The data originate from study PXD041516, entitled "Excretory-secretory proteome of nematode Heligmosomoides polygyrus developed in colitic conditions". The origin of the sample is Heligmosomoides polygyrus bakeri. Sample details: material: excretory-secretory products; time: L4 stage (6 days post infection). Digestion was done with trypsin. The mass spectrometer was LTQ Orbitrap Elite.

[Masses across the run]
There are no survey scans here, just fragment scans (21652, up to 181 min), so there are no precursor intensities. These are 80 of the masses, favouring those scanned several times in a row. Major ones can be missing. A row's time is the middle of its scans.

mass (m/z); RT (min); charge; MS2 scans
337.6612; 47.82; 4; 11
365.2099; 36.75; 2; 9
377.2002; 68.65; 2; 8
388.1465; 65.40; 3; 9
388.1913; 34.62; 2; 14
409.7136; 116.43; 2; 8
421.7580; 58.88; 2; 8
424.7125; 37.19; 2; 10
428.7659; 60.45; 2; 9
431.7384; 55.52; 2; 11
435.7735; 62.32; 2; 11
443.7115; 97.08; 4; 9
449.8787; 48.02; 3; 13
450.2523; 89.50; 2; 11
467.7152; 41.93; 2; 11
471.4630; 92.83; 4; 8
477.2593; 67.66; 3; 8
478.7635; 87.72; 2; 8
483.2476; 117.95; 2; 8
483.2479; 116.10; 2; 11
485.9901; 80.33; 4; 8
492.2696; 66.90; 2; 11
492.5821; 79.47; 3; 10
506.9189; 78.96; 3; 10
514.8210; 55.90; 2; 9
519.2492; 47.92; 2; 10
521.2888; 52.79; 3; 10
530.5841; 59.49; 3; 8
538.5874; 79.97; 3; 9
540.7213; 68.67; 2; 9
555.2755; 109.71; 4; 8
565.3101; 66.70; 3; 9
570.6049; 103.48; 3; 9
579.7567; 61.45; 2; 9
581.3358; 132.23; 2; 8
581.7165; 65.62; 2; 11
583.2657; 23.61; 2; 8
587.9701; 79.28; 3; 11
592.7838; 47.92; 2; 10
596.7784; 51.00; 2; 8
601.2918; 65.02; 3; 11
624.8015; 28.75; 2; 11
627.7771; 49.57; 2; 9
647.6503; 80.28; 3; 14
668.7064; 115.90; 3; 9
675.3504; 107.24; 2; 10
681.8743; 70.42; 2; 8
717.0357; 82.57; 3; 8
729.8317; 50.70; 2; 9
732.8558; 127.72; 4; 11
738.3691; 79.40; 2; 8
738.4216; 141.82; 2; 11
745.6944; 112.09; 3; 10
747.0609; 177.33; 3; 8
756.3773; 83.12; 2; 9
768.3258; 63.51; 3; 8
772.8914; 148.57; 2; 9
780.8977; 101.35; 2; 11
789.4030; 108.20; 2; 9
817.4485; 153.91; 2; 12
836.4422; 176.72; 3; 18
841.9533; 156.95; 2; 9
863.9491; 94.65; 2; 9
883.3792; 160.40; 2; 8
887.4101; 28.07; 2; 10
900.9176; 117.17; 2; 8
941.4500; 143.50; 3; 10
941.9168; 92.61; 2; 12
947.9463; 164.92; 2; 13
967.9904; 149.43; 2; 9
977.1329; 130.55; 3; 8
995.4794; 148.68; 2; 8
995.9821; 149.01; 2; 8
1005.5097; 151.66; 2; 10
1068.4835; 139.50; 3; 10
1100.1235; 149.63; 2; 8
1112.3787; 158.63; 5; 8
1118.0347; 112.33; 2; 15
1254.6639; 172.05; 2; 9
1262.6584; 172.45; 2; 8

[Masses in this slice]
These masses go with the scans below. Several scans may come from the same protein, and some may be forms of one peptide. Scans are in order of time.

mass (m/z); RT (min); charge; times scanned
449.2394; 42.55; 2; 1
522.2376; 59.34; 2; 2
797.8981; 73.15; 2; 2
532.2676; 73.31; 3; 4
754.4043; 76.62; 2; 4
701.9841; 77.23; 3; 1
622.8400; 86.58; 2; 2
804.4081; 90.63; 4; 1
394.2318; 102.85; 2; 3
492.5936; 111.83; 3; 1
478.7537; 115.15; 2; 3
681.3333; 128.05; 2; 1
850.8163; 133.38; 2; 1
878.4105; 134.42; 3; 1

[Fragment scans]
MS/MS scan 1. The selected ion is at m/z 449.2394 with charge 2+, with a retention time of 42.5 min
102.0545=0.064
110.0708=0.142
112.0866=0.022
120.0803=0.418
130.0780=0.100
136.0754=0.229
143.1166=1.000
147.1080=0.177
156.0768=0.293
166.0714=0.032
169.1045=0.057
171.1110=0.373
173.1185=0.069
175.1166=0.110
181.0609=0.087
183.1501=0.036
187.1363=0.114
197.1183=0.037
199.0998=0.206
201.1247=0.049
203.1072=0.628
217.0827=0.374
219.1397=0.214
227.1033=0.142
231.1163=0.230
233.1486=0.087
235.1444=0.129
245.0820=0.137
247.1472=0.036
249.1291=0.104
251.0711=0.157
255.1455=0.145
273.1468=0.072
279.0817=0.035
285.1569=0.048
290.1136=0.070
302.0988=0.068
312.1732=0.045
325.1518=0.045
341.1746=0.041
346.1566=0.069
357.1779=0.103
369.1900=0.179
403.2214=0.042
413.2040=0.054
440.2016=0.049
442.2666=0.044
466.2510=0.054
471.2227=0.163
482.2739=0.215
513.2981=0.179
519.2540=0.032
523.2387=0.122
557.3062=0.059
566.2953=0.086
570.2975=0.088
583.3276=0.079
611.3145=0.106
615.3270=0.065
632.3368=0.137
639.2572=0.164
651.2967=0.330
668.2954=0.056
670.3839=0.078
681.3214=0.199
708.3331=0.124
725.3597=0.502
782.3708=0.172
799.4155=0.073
Ions assigned: none made
Best match: none found

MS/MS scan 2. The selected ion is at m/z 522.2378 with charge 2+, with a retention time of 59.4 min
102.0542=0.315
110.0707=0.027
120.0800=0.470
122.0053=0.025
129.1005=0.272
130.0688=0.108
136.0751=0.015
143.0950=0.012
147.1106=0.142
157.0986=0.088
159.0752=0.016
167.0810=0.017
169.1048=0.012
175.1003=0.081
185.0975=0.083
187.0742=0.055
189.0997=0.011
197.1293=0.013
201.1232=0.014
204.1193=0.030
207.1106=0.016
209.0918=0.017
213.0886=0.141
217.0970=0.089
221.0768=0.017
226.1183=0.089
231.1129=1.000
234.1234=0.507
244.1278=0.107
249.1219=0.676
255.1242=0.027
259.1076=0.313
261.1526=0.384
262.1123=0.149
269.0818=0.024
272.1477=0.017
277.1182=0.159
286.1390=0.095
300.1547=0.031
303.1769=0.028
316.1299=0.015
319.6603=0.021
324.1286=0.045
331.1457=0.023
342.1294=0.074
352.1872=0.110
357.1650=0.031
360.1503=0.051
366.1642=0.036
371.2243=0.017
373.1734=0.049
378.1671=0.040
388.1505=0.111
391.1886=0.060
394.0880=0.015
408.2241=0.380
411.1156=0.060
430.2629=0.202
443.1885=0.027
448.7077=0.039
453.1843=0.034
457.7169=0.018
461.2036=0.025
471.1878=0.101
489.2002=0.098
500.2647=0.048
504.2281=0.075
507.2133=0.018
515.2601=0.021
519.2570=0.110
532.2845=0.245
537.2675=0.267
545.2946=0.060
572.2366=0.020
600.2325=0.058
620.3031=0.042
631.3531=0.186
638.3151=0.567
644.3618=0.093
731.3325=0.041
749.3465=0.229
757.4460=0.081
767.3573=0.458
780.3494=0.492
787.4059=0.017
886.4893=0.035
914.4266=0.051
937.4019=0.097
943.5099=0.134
Ions assigned: 147.11 is y1 +K, 261.15 is y2 +N, 408.22 is y3 +F, 537.27 is y4 +E, 638.32 is y5 +T, 319.66 is y5(2+), 767.36 is y6 +E, 914.43 is y7 +F, 457.72 is y7(2+), 277.12 is b2 +EF, 507.21 is b4 +ET, 244.13 is y2-17, 519.26 is y4-18, 620.30 is y5-18, 749.35 is y6-18, 448.71 is y7-18(2+), 259.11 is b2-18, 388.15 is b3-18, 489.20 is b4-18, 102.05 is a1, 249.12 is a2, 378.17 is a3, 120.08 is imm F
Best match: EFETEFNK, probability 99%
Source protein: Nucleosome assembly protein 1-like 1 (HPBE_LOCUS6698, A0A183FIH4)

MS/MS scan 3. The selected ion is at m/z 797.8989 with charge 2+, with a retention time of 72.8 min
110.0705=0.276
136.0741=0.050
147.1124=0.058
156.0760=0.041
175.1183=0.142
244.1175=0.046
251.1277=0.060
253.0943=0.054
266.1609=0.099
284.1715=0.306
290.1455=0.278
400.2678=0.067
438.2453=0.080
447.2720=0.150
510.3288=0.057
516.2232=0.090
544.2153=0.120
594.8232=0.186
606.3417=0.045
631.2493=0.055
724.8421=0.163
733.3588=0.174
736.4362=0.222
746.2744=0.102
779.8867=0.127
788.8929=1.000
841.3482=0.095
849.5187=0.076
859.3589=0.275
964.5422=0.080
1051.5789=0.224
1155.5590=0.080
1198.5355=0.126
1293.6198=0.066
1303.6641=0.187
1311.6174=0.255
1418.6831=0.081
Ions assigned: 147.11 is y1 +K, 284.17 is y2 +H, 736.44 is y6, 849.52 is y7 +I, 964.54 is y8 +D, 1051.58 is y9 +S, 594.82 is y10(2+) +H, 544.22 is b5, 631.25 is b6 +S, 746.27 is b7 +D, 859.36 is b8 +I, 1198.54 is b11 +PEI, 1311.62 is b12 +L, 724.84 is b13(2+) +H, 266.16 is y2-18, 841.35 is b8-18, 1293.62 is b12-18, 516.22 is a5, 788.89 is p-18(2+), 110.07 is imm H, 136.07 is imm Y
Best match: EGGYHSDIPEILHK, probability 99%
Source protein: Nucleosome assembly protein 1-like 1 (HPBE_LOCUS6698, A0A183FIH4)

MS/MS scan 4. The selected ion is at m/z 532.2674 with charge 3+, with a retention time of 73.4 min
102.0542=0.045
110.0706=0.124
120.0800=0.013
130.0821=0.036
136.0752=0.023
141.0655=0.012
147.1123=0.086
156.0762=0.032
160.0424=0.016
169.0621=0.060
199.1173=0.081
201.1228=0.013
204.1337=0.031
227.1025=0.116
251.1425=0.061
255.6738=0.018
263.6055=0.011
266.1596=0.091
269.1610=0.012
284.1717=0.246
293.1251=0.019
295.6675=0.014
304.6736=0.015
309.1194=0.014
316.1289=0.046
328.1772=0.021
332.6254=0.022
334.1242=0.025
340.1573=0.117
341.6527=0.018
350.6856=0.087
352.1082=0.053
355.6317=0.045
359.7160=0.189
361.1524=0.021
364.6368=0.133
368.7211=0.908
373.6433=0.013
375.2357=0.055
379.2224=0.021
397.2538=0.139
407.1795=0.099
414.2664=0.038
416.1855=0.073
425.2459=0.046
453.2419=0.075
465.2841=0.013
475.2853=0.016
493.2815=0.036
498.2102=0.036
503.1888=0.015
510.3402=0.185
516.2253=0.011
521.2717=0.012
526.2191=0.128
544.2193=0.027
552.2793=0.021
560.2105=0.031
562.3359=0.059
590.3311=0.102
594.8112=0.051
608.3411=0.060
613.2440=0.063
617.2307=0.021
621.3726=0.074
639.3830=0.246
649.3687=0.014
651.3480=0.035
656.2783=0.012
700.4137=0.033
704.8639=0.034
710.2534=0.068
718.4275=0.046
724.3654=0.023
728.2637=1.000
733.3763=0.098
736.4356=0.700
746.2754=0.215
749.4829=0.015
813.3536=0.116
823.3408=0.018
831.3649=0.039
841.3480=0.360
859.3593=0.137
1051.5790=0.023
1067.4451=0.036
The same neutral mass as scan 3, in a different charge state. Shared peaks include that scan's b5, b7, b8, y1, y2, y6 and y9.
Ions assigned: 147.11 is y1 +K, 284.17 is y2 +H, 397.25 is y3 +L, 510.34 is y4 +I, 255.67 is y4(2+), 639.38 is y5 +E, 736.44 is y6 +P, 368.72 is y6(2+), 1051.58 is y9 +SDI, 704.86 is y12(2+) +GYH, 733.38 is y13(2+) +G, 544.22 is b5, 316.13 is b6(2+) +S, 746.28 is b7 +D, 373.64 is b7(2+), 859.36 is b8 +I, 266.16 is y2-18, 621.37 is y5-18, 718.43 is y6-18, 359.72 is y6-18(2+), 724.37 is y13-18(2+), 169.06 is b2-18, 263.61 is b5-18(2+), 728.26 is b7-18, 364.64 is b7-18(2+), 841.35 is b8-18, 1067.45 is b10-18, 102.05 is a1, 831.36 is a8, 227.10 is PE internal, 503.19 is YHSD internal, 590.33 is PEILH internal, 110.07 is imm H, 136.08 is imm Y
Best match: EGGYHSDIPEILHK, probability 99%
Source protein: Nucleosome assembly protein 1-like 1 (HPBE_LOCUS6698, A0A183FIH4)

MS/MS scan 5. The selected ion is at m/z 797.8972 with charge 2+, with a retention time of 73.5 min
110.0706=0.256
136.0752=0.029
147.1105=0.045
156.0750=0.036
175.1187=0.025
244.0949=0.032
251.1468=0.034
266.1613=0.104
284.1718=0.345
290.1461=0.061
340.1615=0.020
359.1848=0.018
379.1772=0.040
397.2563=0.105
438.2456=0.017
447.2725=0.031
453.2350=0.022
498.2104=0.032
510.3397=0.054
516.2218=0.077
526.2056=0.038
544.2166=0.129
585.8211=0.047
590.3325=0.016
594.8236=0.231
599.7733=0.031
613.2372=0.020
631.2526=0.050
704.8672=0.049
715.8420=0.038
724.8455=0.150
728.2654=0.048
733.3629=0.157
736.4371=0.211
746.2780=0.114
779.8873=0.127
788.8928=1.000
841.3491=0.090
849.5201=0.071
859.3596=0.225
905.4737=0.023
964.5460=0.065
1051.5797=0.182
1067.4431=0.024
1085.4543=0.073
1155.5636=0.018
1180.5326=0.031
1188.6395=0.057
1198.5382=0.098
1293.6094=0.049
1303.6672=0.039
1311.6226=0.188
Same neutral mass as scan 4, at another charge and at about the same time. Recurring here: scan 4's b8, y1, y2, y3, y4, y6, y9 and y12(2+).
Ions assigned: 147.11 is y1 +K, 284.17 is y2 +H, 397.26 is y3 +L, 510.34 is y4 +I, 736.44 is y6 +PE, 849.52 is y7 +I, 964.55 is y8 +D, 1051.58 is y9 +S, 1188.64 is y10 +H, 594.82 is y10(2+), 704.87 is y12(2+) +GY, 244.09 is b3 +EGG, 544.22 is b5 +YH, 631.25 is b6 +S, 746.28 is b7 +D, 859.36 is b8 +I, 1085.45 is b10 +PE, 1198.54 is b11 +I, 599.77 is b11(2+), 1311.62 is b12 +L, 724.85 is b13(2+) +H, 266.16 is y2-18, 585.82 is y10-18(2+), 526.21 is b5-18, 613.24 is b6-18, 728.27 is b7-18, 841.35 is b8-18, 1067.44 is b10-18, 1180.53 is b11-18, 1293.61 is b12-18, 715.84 is b13-18(2+), 516.22 is a5, 788.89 is p-18(2+), 590.33 is PEILH internal, 110.07 is imm H, 136.08 is imm Y
Best match: EGGYHSDIPEILHK, probability 99%
Source protein: Nucleosome assembly protein 1-like 1 (HPBE_LOCUS6698, A0A183FIH4)

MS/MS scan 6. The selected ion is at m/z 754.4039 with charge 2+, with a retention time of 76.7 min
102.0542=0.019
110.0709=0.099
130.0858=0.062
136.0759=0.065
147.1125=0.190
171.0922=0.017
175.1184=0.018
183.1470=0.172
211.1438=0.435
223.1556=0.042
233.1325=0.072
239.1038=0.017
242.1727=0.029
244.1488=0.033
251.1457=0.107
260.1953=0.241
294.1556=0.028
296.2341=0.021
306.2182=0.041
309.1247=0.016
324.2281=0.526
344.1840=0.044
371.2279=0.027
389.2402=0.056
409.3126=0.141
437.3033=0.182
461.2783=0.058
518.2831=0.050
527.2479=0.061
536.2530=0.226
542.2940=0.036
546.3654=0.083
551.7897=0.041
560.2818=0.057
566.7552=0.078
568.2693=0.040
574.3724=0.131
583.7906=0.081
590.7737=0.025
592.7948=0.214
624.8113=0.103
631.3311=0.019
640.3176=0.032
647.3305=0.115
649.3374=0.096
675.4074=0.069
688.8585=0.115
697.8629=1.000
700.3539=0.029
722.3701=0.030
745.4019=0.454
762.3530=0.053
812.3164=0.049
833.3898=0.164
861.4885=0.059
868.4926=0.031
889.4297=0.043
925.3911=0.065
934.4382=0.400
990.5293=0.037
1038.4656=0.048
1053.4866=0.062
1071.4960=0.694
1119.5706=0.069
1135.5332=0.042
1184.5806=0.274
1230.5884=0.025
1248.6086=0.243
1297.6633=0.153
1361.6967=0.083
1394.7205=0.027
Ions assigned: 147.11 is y1 +K, 260.20 is y2 +L, 389.24 is y3 +E, 518.28 is y4 +E, 647.33 is y5 +E, 762.35 is y6 +D, 833.39 is y7 +A, 934.44 is y8 +T, 1071.50 is y9 +H, 536.25 is y9(2+), 1184.58 is y10 +I, 592.79 is y10(2+), 1297.66 is y11 +I, 649.34 is y11(2+), 1394.72 is y12 +P, 697.86 is y12(2+), 211.14 is b2 +LP, 324.23 is b3 +I, 574.37 is b5 +IH, 861.49 is b8 +TAD, 990.53 is b9 +E, 1119.57 is b10 +E, 1248.61 is b11 +E, 624.81 is b11(2+), 1361.70 is b12 +L, 130.09 is y1-17, 371.23 is y3-18, 1053.49 is y9-18, 527.25 is y9-18(2+), 583.79 is y10-18(2+), 688.86 is y12-18(2+), 306.22 is b3-18, 183.15 is a2, 296.23 is a3, 745.40 is p-18(2+), 102.05 is imm E, 110.07 is imm H
Best match: LPIIHTADEEELK, probability 99%
Source protein: Nucleosome assembly protein 1-like 1 (HPBE_LOCUS6698, A0A183FIH4)

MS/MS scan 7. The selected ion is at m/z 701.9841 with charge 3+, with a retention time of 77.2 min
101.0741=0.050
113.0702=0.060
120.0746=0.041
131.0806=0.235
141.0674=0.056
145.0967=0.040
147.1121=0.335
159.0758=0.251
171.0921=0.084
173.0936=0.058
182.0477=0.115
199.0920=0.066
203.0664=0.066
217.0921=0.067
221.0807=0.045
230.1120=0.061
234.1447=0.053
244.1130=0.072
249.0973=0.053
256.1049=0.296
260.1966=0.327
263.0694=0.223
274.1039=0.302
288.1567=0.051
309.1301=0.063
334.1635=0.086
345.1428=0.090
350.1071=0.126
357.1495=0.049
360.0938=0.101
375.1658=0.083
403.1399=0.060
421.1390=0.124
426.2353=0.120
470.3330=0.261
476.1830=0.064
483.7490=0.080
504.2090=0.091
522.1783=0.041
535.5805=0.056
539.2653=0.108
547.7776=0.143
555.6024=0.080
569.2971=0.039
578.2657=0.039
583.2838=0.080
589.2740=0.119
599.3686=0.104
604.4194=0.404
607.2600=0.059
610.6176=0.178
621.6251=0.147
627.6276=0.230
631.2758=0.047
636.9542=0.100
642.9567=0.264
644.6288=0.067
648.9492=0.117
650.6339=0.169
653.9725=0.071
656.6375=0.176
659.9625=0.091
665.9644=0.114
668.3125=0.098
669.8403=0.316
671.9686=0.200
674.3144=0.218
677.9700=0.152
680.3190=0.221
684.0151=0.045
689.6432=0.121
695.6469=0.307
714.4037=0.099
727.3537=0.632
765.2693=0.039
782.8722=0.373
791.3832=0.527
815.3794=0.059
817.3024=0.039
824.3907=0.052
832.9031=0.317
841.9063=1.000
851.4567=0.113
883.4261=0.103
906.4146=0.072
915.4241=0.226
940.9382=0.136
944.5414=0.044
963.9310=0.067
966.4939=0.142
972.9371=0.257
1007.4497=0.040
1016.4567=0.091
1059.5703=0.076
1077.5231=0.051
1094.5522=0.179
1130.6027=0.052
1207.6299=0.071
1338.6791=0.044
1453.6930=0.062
Ions assigned: 147.11 is y1 +K, 260.20 is y2 +L, 470.33 is y4 +PI, 714.40 is y6 +DE, 851.46 is y7 +H, 426.24 is y7(2+), 966.49 is y8 +D, 483.75 is y8(2+), 1094.55 is y9 +Q, 547.78 is y9(2+), 1207.63 is y10 +I, 1338.68 is y11 +M, 669.84 is y11(2+), 1453.69 is y12 +D, 727.35 is y12(2+), 791.38 is y13(2+) +Q, 841.91 is y14(2+) +T, 915.42 is y15(2+) +M(ox), 610.62 is y15(3+), 972.94 is y16(2+) +D, 1016.46 is y17(2+) +S, 677.97 is y17(3+), 159.08 is b2 +AS, 274.10 is b3 +D, 421.14 is b4 +M(ox), 765.27 is b7 +TQD, 817.30 is b14(2+), 1077.52 is y9-17, 539.27 is y9-17(2+), 782.87 is y13-17(2+), 832.90 is y14-18(2+), 883.43 is y15-64(2+), 906.41 is y15-18(2+), 940.94 is y16-64(2+), 963.93 is y16-18(2+), 1007.45 is y17-18(2+), 141.07 is b2-18, 131.08 is a2, 680.32 is p-64(3+), 695.65 is p-18(3+), 203.07 is SD internal, 230.11 is TQ internal, 263.07 is DM(ox) internal, 345.14 is TQD internal, 476.18 is TQDM internal
Best match: ASDM(ox)TQDMIQDHDEPILK with an M+1 precursor, probability 99%
Source protein: Nucleosome assembly protein 1-like 1 (HPBE_LOCUS6698, A0A183FIH4)

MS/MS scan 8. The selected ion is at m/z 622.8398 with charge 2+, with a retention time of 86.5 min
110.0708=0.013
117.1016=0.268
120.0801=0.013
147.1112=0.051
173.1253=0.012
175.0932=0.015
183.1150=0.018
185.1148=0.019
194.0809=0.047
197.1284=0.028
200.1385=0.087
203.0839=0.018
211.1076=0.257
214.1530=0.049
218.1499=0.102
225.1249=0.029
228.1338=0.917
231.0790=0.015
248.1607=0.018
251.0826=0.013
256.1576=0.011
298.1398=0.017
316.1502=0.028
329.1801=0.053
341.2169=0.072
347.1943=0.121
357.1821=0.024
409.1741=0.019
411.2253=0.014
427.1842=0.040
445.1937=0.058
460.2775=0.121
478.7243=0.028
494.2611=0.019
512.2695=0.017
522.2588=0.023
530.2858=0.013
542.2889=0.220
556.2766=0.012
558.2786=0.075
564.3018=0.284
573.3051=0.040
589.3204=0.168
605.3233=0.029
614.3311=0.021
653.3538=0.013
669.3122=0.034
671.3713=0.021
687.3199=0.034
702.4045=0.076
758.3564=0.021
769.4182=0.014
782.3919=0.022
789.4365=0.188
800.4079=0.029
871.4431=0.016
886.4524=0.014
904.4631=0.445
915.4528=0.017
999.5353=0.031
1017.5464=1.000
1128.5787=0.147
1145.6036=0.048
Ions assigned: 147.11 is y1 +K, 218.15 is y2 +A, 347.19 is y3 +E, 460.28 is y4 +I, 589.32 is y5 +E, 702.40 is y6 +I, 789.44 is y7 +S, 904.46 is y8 +D, 1017.55 is y9 +L, 1145.60 is y10 +Q, 573.31 is y10(2+), 228.13 is b2 +VQ, 341.22 is b3 +L, 329.18 is y3-18, 886.45 is y8-18, 999.54 is y9-18, 1128.58 is y10-17, 564.30 is y10-18(2+), 211.11 is b2-17, 200.14 is a2, 614.33 is p-17(2+), 298.14 is LDS-18 internal, 316.15 is LDS internal, 445.19 is DSIE internal
Best match: VQLDSIEIEAK, probability 99%
Source protein: Nucleosome assembly protein 1-like 1 (HPBE_LOCUS6698, A0A183FIH4)

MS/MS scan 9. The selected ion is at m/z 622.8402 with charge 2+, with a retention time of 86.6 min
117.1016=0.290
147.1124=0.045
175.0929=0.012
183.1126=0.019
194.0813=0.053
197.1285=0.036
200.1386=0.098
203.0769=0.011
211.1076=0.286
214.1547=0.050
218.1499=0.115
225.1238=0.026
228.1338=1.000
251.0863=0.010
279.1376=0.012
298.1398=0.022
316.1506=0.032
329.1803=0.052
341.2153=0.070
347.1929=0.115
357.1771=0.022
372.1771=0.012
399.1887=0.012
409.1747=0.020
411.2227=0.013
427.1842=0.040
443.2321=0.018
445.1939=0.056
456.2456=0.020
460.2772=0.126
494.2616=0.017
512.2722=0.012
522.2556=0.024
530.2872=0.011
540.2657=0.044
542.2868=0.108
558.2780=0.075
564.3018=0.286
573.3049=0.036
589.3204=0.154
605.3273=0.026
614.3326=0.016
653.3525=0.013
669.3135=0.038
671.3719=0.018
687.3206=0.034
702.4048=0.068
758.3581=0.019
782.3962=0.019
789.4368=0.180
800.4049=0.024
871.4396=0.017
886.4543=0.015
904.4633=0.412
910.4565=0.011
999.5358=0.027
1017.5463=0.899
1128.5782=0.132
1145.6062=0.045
Same precursor as scan 8 and at about the same time. Recurring here: that scan's y4, y5, y6, y7, y8, y9, y10 and y10(2+).
Ions assigned: 147.11 is y1 +K, 218.15 is y2 +A, 347.19 is y3 +E, 460.28 is y4 +I, 589.32 is y5 +E, 702.40 is y6 +I, 789.44 is y7 +S, 904.46 is y8 +D, 1017.55 is y9 +L, 1145.61 is y10 +Q, 573.30 is y10(2+), 228.13 is b2 +VQ, 341.22 is b3 +L, 456.25 is b4 +D, 329.18 is y3-18, 886.45 is y8-18, 999.54 is y9-18, 1128.58 is y10-17, 564.30 is y10-18(2+), 211.11 is b2-17, 200.14 is a2, 614.33 is p-17(2+), 298.14 is LDS-18 internal, 316.15 is LDS internal, 357.18 is QLD internal, 372.18 is EIE internal, 445.19 is DSIE internal
Best match: VQLDSIEIEAK, probability 99%
Source protein: Nucleosome assembly protein 1-like 1 (HPBE_LOCUS6698, A0A183FIH4)

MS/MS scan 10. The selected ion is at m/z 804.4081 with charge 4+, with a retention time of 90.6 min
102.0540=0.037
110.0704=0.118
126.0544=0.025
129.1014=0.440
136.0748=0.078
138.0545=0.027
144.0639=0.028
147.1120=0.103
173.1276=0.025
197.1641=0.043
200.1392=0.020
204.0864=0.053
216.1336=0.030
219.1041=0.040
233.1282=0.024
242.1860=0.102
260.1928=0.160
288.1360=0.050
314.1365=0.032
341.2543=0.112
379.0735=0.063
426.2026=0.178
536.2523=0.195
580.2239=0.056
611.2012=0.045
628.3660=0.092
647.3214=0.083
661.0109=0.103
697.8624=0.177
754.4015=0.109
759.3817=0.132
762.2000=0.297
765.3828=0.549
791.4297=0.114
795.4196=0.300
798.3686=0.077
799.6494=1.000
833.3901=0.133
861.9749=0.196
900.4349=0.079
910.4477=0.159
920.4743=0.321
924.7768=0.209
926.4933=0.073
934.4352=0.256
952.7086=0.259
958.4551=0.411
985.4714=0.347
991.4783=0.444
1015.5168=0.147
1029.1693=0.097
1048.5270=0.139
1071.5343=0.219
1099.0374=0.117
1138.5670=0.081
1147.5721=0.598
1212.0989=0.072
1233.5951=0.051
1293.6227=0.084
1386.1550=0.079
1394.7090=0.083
Ions assigned: 147.11 is y1 +K, 260.19 is y2 +L, 647.32 is y5 +EEE, 833.39 is y7 +AD, 934.44 is y8 +T, 536.25 is y9(2+) +H, 1394.71 is y12 +PII, 697.86 is y12(2+), 754.40 is y13(2+) +L, 861.97 is y15(2+) +SK, 926.49 is y16(2+) +E, 661.01 is y17(3+) +E, 1048.53 is y18(2+) +D, 1099.04 is y19(2+) +T, 1147.57 is y20(2+) +P, 765.38 is y20(3+), 1212.10 is y21(2+) +E, 1293.62 is y22(2+) +Y, 924.78 is y24(3+) +GE, 958.46 is y25(3+) +T, 991.48 is y26(3+) +V, 1029.17 is y27(3+) +I, 242.19 is b2 +KI, 341.25 is b3 +V, 628.37 is b6 +TGE, 791.43 is b7 +Y, 920.47 is b8 +E, 1233.60 is b11 +PTD, 910.45 is b16(2+), 1015.52 is b18(2+) +PI, 985.47 is b26(3+), 129.10 is y1-18, 1138.57 is y20-18(2+), 799.65 is p-18(4+), 216.13 is SK internal, 314.14 is PTD internal, 102.05 is imm E, 110.07 is imm H, 136.07 is imm Y
Best match: KIVTGEYEPTDEESKLPIIHTADEEELK with an M+1 precursor, probability 99%
Source protein: Nucleosome assembly protein 1-like 1 (HPBE_LOCUS6698, A0A183FIH4)

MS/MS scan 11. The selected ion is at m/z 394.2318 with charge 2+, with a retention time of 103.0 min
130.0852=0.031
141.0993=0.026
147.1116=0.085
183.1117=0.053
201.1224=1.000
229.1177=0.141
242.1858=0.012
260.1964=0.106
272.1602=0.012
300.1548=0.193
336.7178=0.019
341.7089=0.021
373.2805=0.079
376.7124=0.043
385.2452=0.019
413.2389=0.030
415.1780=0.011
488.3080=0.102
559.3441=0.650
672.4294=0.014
Ions assigned: 147.11 is y1 +K, 260.20 is y2 +L, 373.28 is y3 +L, 488.31 is y4 +D, 559.34 is y5 +A, 672.43 is y6 +L, 336.72 is y6(2+), 229.12 is b2 +DL, 300.15 is b3 +A, 415.18 is b4 +D, 130.09 is y1-17, 242.19 is y2-18, 201.12 is a2, 272.16 is a3, 413.24 is LADL internal
Best match: DLADLLK, probability 99%
Source protein: Nucleosome assembly protein 1-like 1 (HPBE_LOCUS6698, A0A183FIH4)

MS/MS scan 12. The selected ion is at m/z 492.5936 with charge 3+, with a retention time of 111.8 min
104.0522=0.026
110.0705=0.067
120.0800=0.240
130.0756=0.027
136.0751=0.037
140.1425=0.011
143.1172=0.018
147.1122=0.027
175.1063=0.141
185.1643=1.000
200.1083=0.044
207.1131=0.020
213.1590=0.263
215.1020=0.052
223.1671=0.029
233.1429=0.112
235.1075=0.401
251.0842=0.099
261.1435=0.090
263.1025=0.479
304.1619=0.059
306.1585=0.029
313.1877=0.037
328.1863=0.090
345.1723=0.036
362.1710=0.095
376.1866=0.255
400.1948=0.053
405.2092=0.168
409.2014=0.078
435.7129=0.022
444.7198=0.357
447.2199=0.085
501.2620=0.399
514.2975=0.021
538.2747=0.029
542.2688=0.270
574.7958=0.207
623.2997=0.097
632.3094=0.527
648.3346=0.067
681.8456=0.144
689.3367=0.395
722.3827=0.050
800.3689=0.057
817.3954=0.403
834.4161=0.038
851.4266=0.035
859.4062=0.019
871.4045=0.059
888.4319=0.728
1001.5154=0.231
Ions assigned: 304.16 is y2 +ER, 405.21 is y3 +T, 542.27 is y4 +H, 689.34 is y5 +F, 345.17 is y5(2+), 817.40 is y6 +Q, 409.20 is y6(2+), 888.43 is y7 +A, 444.72 is y7(2+), 1001.52 is y8 +L, 501.26 is y8(2+), 574.80 is y9(2+) +F, 632.31 is y10(2+) +D, 681.85 is y11(2+) +V, 213.16 is b2 +LV, 328.19 is b3 +D, 800.37 is y6-17, 400.19 is y6-18(2+), 871.40 is y7-17, 435.71 is y7-18(2+), 623.30 is y10-18(2+), 185.16 is a2, 215.10 is VD internal, 235.11 is DF-28 internal, 263.10 is DF internal, 313.19 is LAQ internal, 362.17 is VDF internal, 376.19 is DFL internal, 110.07 is imm H, 120.08 is imm F
Best match: LVDFLAQFHTER, probability 99%
Source protein: Calcium-binding protein 39 (HPBE_LOCUS12009, A0A183FUU5)

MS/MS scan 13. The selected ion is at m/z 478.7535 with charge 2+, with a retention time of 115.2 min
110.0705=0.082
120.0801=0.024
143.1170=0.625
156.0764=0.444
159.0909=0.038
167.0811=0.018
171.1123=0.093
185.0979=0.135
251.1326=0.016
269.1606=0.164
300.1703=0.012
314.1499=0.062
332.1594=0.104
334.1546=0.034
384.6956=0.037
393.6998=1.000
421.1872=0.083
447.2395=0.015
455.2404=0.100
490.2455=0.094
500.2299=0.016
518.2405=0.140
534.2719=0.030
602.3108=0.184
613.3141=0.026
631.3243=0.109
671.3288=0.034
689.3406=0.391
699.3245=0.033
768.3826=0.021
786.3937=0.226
Ions assigned: 156.08 is y1 +H, 269.16 is y2 +L, 455.24 is y3 +W, 602.31 is y4 +F, 689.34 is y5 +S, 786.39 is y6 +P, 393.70 is y6(2+), 171.11 is b2 +GI, 671.33 is y5-18, 768.38 is y6-18, 384.70 is y6-18(2+), 143.12 is a2, 300.17 is WL internal, 314.15 is PSF-18 internal, 332.16 is PSF internal, 334.15 is FW internal, 421.19 is SFW internal, 447.24 is FWL internal, 518.24 is PSFW internal, 534.27 is SFWL internal, 631.32 is PSFWL internal, 110.07 is imm H, 120.08 is imm F, 159.09 is imm W
Best match: GIPSFWLH, probability 99%
Source protein: Nucleosome assembly protein 1-like 1 (HPBE_LOCUS6698, A0A183FIH4)

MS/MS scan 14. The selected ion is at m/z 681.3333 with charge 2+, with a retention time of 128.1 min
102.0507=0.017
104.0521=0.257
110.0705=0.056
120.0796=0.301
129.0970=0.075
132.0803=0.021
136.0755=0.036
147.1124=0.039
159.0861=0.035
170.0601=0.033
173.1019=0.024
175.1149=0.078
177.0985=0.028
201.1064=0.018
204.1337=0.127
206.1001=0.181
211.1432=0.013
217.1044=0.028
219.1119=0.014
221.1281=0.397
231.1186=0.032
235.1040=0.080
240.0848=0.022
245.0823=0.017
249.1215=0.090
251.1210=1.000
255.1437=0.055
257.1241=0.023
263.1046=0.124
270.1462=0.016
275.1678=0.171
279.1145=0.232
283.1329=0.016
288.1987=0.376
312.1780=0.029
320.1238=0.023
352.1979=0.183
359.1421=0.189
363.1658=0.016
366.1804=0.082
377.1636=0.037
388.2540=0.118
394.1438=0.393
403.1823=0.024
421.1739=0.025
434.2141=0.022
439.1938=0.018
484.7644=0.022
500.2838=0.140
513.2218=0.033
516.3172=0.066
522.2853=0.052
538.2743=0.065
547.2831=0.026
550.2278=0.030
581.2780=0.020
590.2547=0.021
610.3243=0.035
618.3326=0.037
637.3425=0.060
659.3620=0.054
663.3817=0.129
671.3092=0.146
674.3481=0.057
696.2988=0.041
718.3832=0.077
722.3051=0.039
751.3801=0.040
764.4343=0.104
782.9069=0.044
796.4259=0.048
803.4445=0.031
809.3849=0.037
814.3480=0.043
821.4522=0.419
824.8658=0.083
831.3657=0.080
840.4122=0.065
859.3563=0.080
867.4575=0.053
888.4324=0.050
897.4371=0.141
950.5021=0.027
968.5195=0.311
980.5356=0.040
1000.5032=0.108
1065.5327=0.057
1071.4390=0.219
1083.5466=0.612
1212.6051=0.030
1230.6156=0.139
Ions assigned: 147.11 is y1 +K, 204.13 is y2 +G, 275.17 is y3 +A, 388.25 is y4 +L, 516.32 is y5 +Q, 663.38 is y6 +F, 764.43 is y7 +T, 821.45 is y8 +G, 968.52 is y9 +F, 484.76 is y9(2+), 1083.55 is y10 +D, 1230.62 is y11 +F, 279.11 is b2 +MF, 394.14 is b3 +D, 803.44 is y8-18, 950.50 is y9-18, 1065.53 is y10-18, 1212.61 is y11-18, 251.12 is a2, 221.13 is TF-28 internal, 249.12 is TF internal, 263.10 is FD internal, 320.12 is DFG internal, 421.17 is DFGT internal, 104.05 is imm M, 120.08 is imm F
Best match: MFDFGTFQLAGK, probability 99%
Source protein: Transthyretin-like family protein (A0A183GME7)

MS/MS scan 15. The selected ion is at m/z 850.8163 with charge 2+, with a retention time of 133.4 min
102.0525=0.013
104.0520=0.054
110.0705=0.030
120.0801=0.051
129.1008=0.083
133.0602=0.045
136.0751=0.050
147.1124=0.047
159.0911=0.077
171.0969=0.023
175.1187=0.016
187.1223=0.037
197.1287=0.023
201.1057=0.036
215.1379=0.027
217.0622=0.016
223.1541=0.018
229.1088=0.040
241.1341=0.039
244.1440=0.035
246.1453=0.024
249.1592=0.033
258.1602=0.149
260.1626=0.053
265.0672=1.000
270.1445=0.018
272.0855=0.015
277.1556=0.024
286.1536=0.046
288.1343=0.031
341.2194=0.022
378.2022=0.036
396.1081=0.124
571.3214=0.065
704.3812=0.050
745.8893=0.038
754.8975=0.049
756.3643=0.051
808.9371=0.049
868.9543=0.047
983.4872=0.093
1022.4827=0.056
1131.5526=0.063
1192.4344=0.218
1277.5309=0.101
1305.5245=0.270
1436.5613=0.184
Ions assigned: 265.07 is y2 +PC(mmts), 396.11 is y3 +M, 341.22 is b3 +LNI, 756.36 is b6 +YHD, 1192.43 is b10, 1305.52 is b11 +I, 1436.56 is b12 +M, 1277.53 is a11, 249.16 is IY-28 internal, 277.16 is IY internal, 104.05 is imm M, 110.07 is imm H, 136.08 is imm Y
Best match: LNIYHDC(mmts)DDGIMPC(mmts), probability 80%
Source protein: Transthyretin-like family protein (A0A183GME7), if the peptide is right

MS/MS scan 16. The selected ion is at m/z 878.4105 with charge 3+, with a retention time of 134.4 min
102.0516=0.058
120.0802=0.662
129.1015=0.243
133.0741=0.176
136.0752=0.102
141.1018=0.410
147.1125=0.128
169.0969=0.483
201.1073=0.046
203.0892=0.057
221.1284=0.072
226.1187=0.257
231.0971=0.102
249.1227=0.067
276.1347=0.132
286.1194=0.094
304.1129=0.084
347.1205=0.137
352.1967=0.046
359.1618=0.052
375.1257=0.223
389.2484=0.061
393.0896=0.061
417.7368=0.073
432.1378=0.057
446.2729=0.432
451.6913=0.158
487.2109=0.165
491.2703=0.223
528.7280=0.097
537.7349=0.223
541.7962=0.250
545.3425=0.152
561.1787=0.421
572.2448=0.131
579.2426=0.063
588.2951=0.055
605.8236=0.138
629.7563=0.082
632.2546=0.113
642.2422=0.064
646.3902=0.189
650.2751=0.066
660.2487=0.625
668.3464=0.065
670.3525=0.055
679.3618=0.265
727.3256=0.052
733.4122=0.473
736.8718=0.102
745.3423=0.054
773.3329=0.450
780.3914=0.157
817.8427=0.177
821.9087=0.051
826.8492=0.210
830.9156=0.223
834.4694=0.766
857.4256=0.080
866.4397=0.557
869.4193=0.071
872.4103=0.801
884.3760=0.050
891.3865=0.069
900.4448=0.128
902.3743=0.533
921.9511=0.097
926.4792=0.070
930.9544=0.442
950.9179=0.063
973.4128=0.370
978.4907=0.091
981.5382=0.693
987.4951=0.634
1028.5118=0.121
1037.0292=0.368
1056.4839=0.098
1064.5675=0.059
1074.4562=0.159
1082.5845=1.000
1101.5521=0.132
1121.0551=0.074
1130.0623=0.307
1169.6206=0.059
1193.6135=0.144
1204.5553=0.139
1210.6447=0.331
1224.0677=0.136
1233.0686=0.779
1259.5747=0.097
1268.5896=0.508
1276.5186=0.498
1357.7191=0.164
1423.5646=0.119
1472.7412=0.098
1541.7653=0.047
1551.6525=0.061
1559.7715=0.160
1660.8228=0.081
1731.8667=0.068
Ions assigned: 147.11 is y1 +K, 389.25 is y3 +NK, 446.27 is y4 +G, 545.34 is y5 +V, 646.39 is y6 +T, 733.41 is y7 +S, 834.47 is y8 +T, 417.74 is y8(2+), 981.54 is y9 +F, 491.27 is y9(2+), 1082.58 is y10 +T, 541.80 is y10(2+), 1210.64 is y11 +Q, 605.82 is y11(2+), 1357.72 is y12 +F, 679.36 is y12(2+), 1472.74 is y13 +D, 736.87 is y13(2+), 1559.77 is y14 +S, 780.39 is y14(2+), 1660.82 is y15 +T, 830.92 is y15(2+), 1731.87 is y16 +A, 866.44 is y16(2+), 930.95 is y17(2+) +E, 987.50 is y18(2+) +L, 1037.03 is y19(2+) +V, 1101.55 is y20(2+) +E, 1130.06 is y21(2+) +G, 1204.56 is y22(2+) +C(mmts), 1233.07 is y23(2+) +G, 1268.59 is y24(2+) +A, 169.10 is b2 +PA, 226.12 is b3 +G, 432.14 is b5 +C(mmts)G, 561.18 is b6 +E, 660.25 is b7 +V, 773.33 is b8 +L, 902.37 is b9 +E, 973.41 is b10 +A, 1074.46 is b11 +T, 1276.52 is b13 +SD, 1551.65 is b15 +FQ, 129.10 is y1-18, 1064.57 is y10-18, 1193.61 is y11-17, 670.35 is y12-18(2+), 1541.77 is y14-18, 821.91 is y15-18(2+), 857.43 is y16-18(2+), 921.95 is y17-18(2+), 978.49 is y18-18(2+), 1028.51 is y19-17(2+), 1121.06 is y21-18(2+), 1224.07 is y23-18(2+), 1259.57 is y24-18(2+), 642.24 is b7-18, 884.38 is b9-18, 141.10 is a2, 632.25 is a7, 745.34 is a8, 872.41 is p-18(3+), 221.13 is TF-28 internal, 249.12 is TF internal, 276.13 is FQ internal, 304.11 is TSD internal, 393.09 is GC(mmts)GE internal, 120.08 is imm F
Best match: PAGC(mmts)GEVLEATSDFQTFTSTVGNKK, probability 99%
Source protein: Zinc metalloproteinase (HPBE_LOCUS7336, A0A183FJU9)

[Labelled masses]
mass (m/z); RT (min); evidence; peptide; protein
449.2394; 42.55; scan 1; unassigned; -
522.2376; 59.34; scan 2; EFETEFNK; Nucleosome assembly protein 1-like 1 (A0A183FIH4)
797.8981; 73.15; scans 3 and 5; EGGYHSDIPEILHK; Nucleosome assembly protein 1-like 1 (A0A183FIH4)
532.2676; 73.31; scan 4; EGGYHSDIPEILHK; Nucleosome assembly protein 1-like 1 (A0A183FIH4)
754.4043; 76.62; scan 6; LPIIHTADEEELK; Nucleosome assembly protein 1-like 1 (A0A183FIH4)
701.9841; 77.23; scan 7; ASDM(ox)TQDMIQDHDEPILK with an M+1 precursor; Nucleosome assembly protein 1-like 1 (A0A183FIH4)
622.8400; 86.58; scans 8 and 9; VQLDSIEIEAK; Nucleosome assembly protein 1-like 1 (A0A183FIH4)
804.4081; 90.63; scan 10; KIVTGEYEPTDEESKLPIIHTADEEELK with an M+1 precursor; Nucleosome assembly protein 1-like 1 (A0A183FIH4)
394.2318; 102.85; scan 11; DLADLLK; Nucleosome assembly protein 1-like 1 (A0A183FIH4)
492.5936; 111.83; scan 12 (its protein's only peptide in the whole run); LVDFLAQFHTER; Calcium-binding protein 39 (A0A183FUU5) (rests on one peptide)
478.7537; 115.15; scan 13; GIPSFWLH; Nucleosome assembly protein 1-like 1 (A0A183FIH4)
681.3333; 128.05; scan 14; MFDFGTFQLAGK; Transthyretin-like family protein (A0A183GME7)
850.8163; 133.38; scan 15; LNIYHDC(mmts)DDGIMPC(mmts) (uncertain); Transthyretin-like family protein (A0A183GME7), if the peptide is right
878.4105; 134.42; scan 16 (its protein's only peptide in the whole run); PAGC(mmts)GEVLEATSDFQTFTSTVGNKK; Zinc metalloproteinase (A0A183FJU9) (rests on one peptide)

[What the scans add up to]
- Scans 2, 3, 4, 5, 6, 7, 8, 9, 10, 11 and 13: 8 peptides of Nucleosome assembly protein 1-like 1 (HPBE_LOCUS6698, A0A183FIH4). These scans cover residues 7-27, 42-52, 63-70, 77-104, 118-125 and 129-146 of its 325 residues.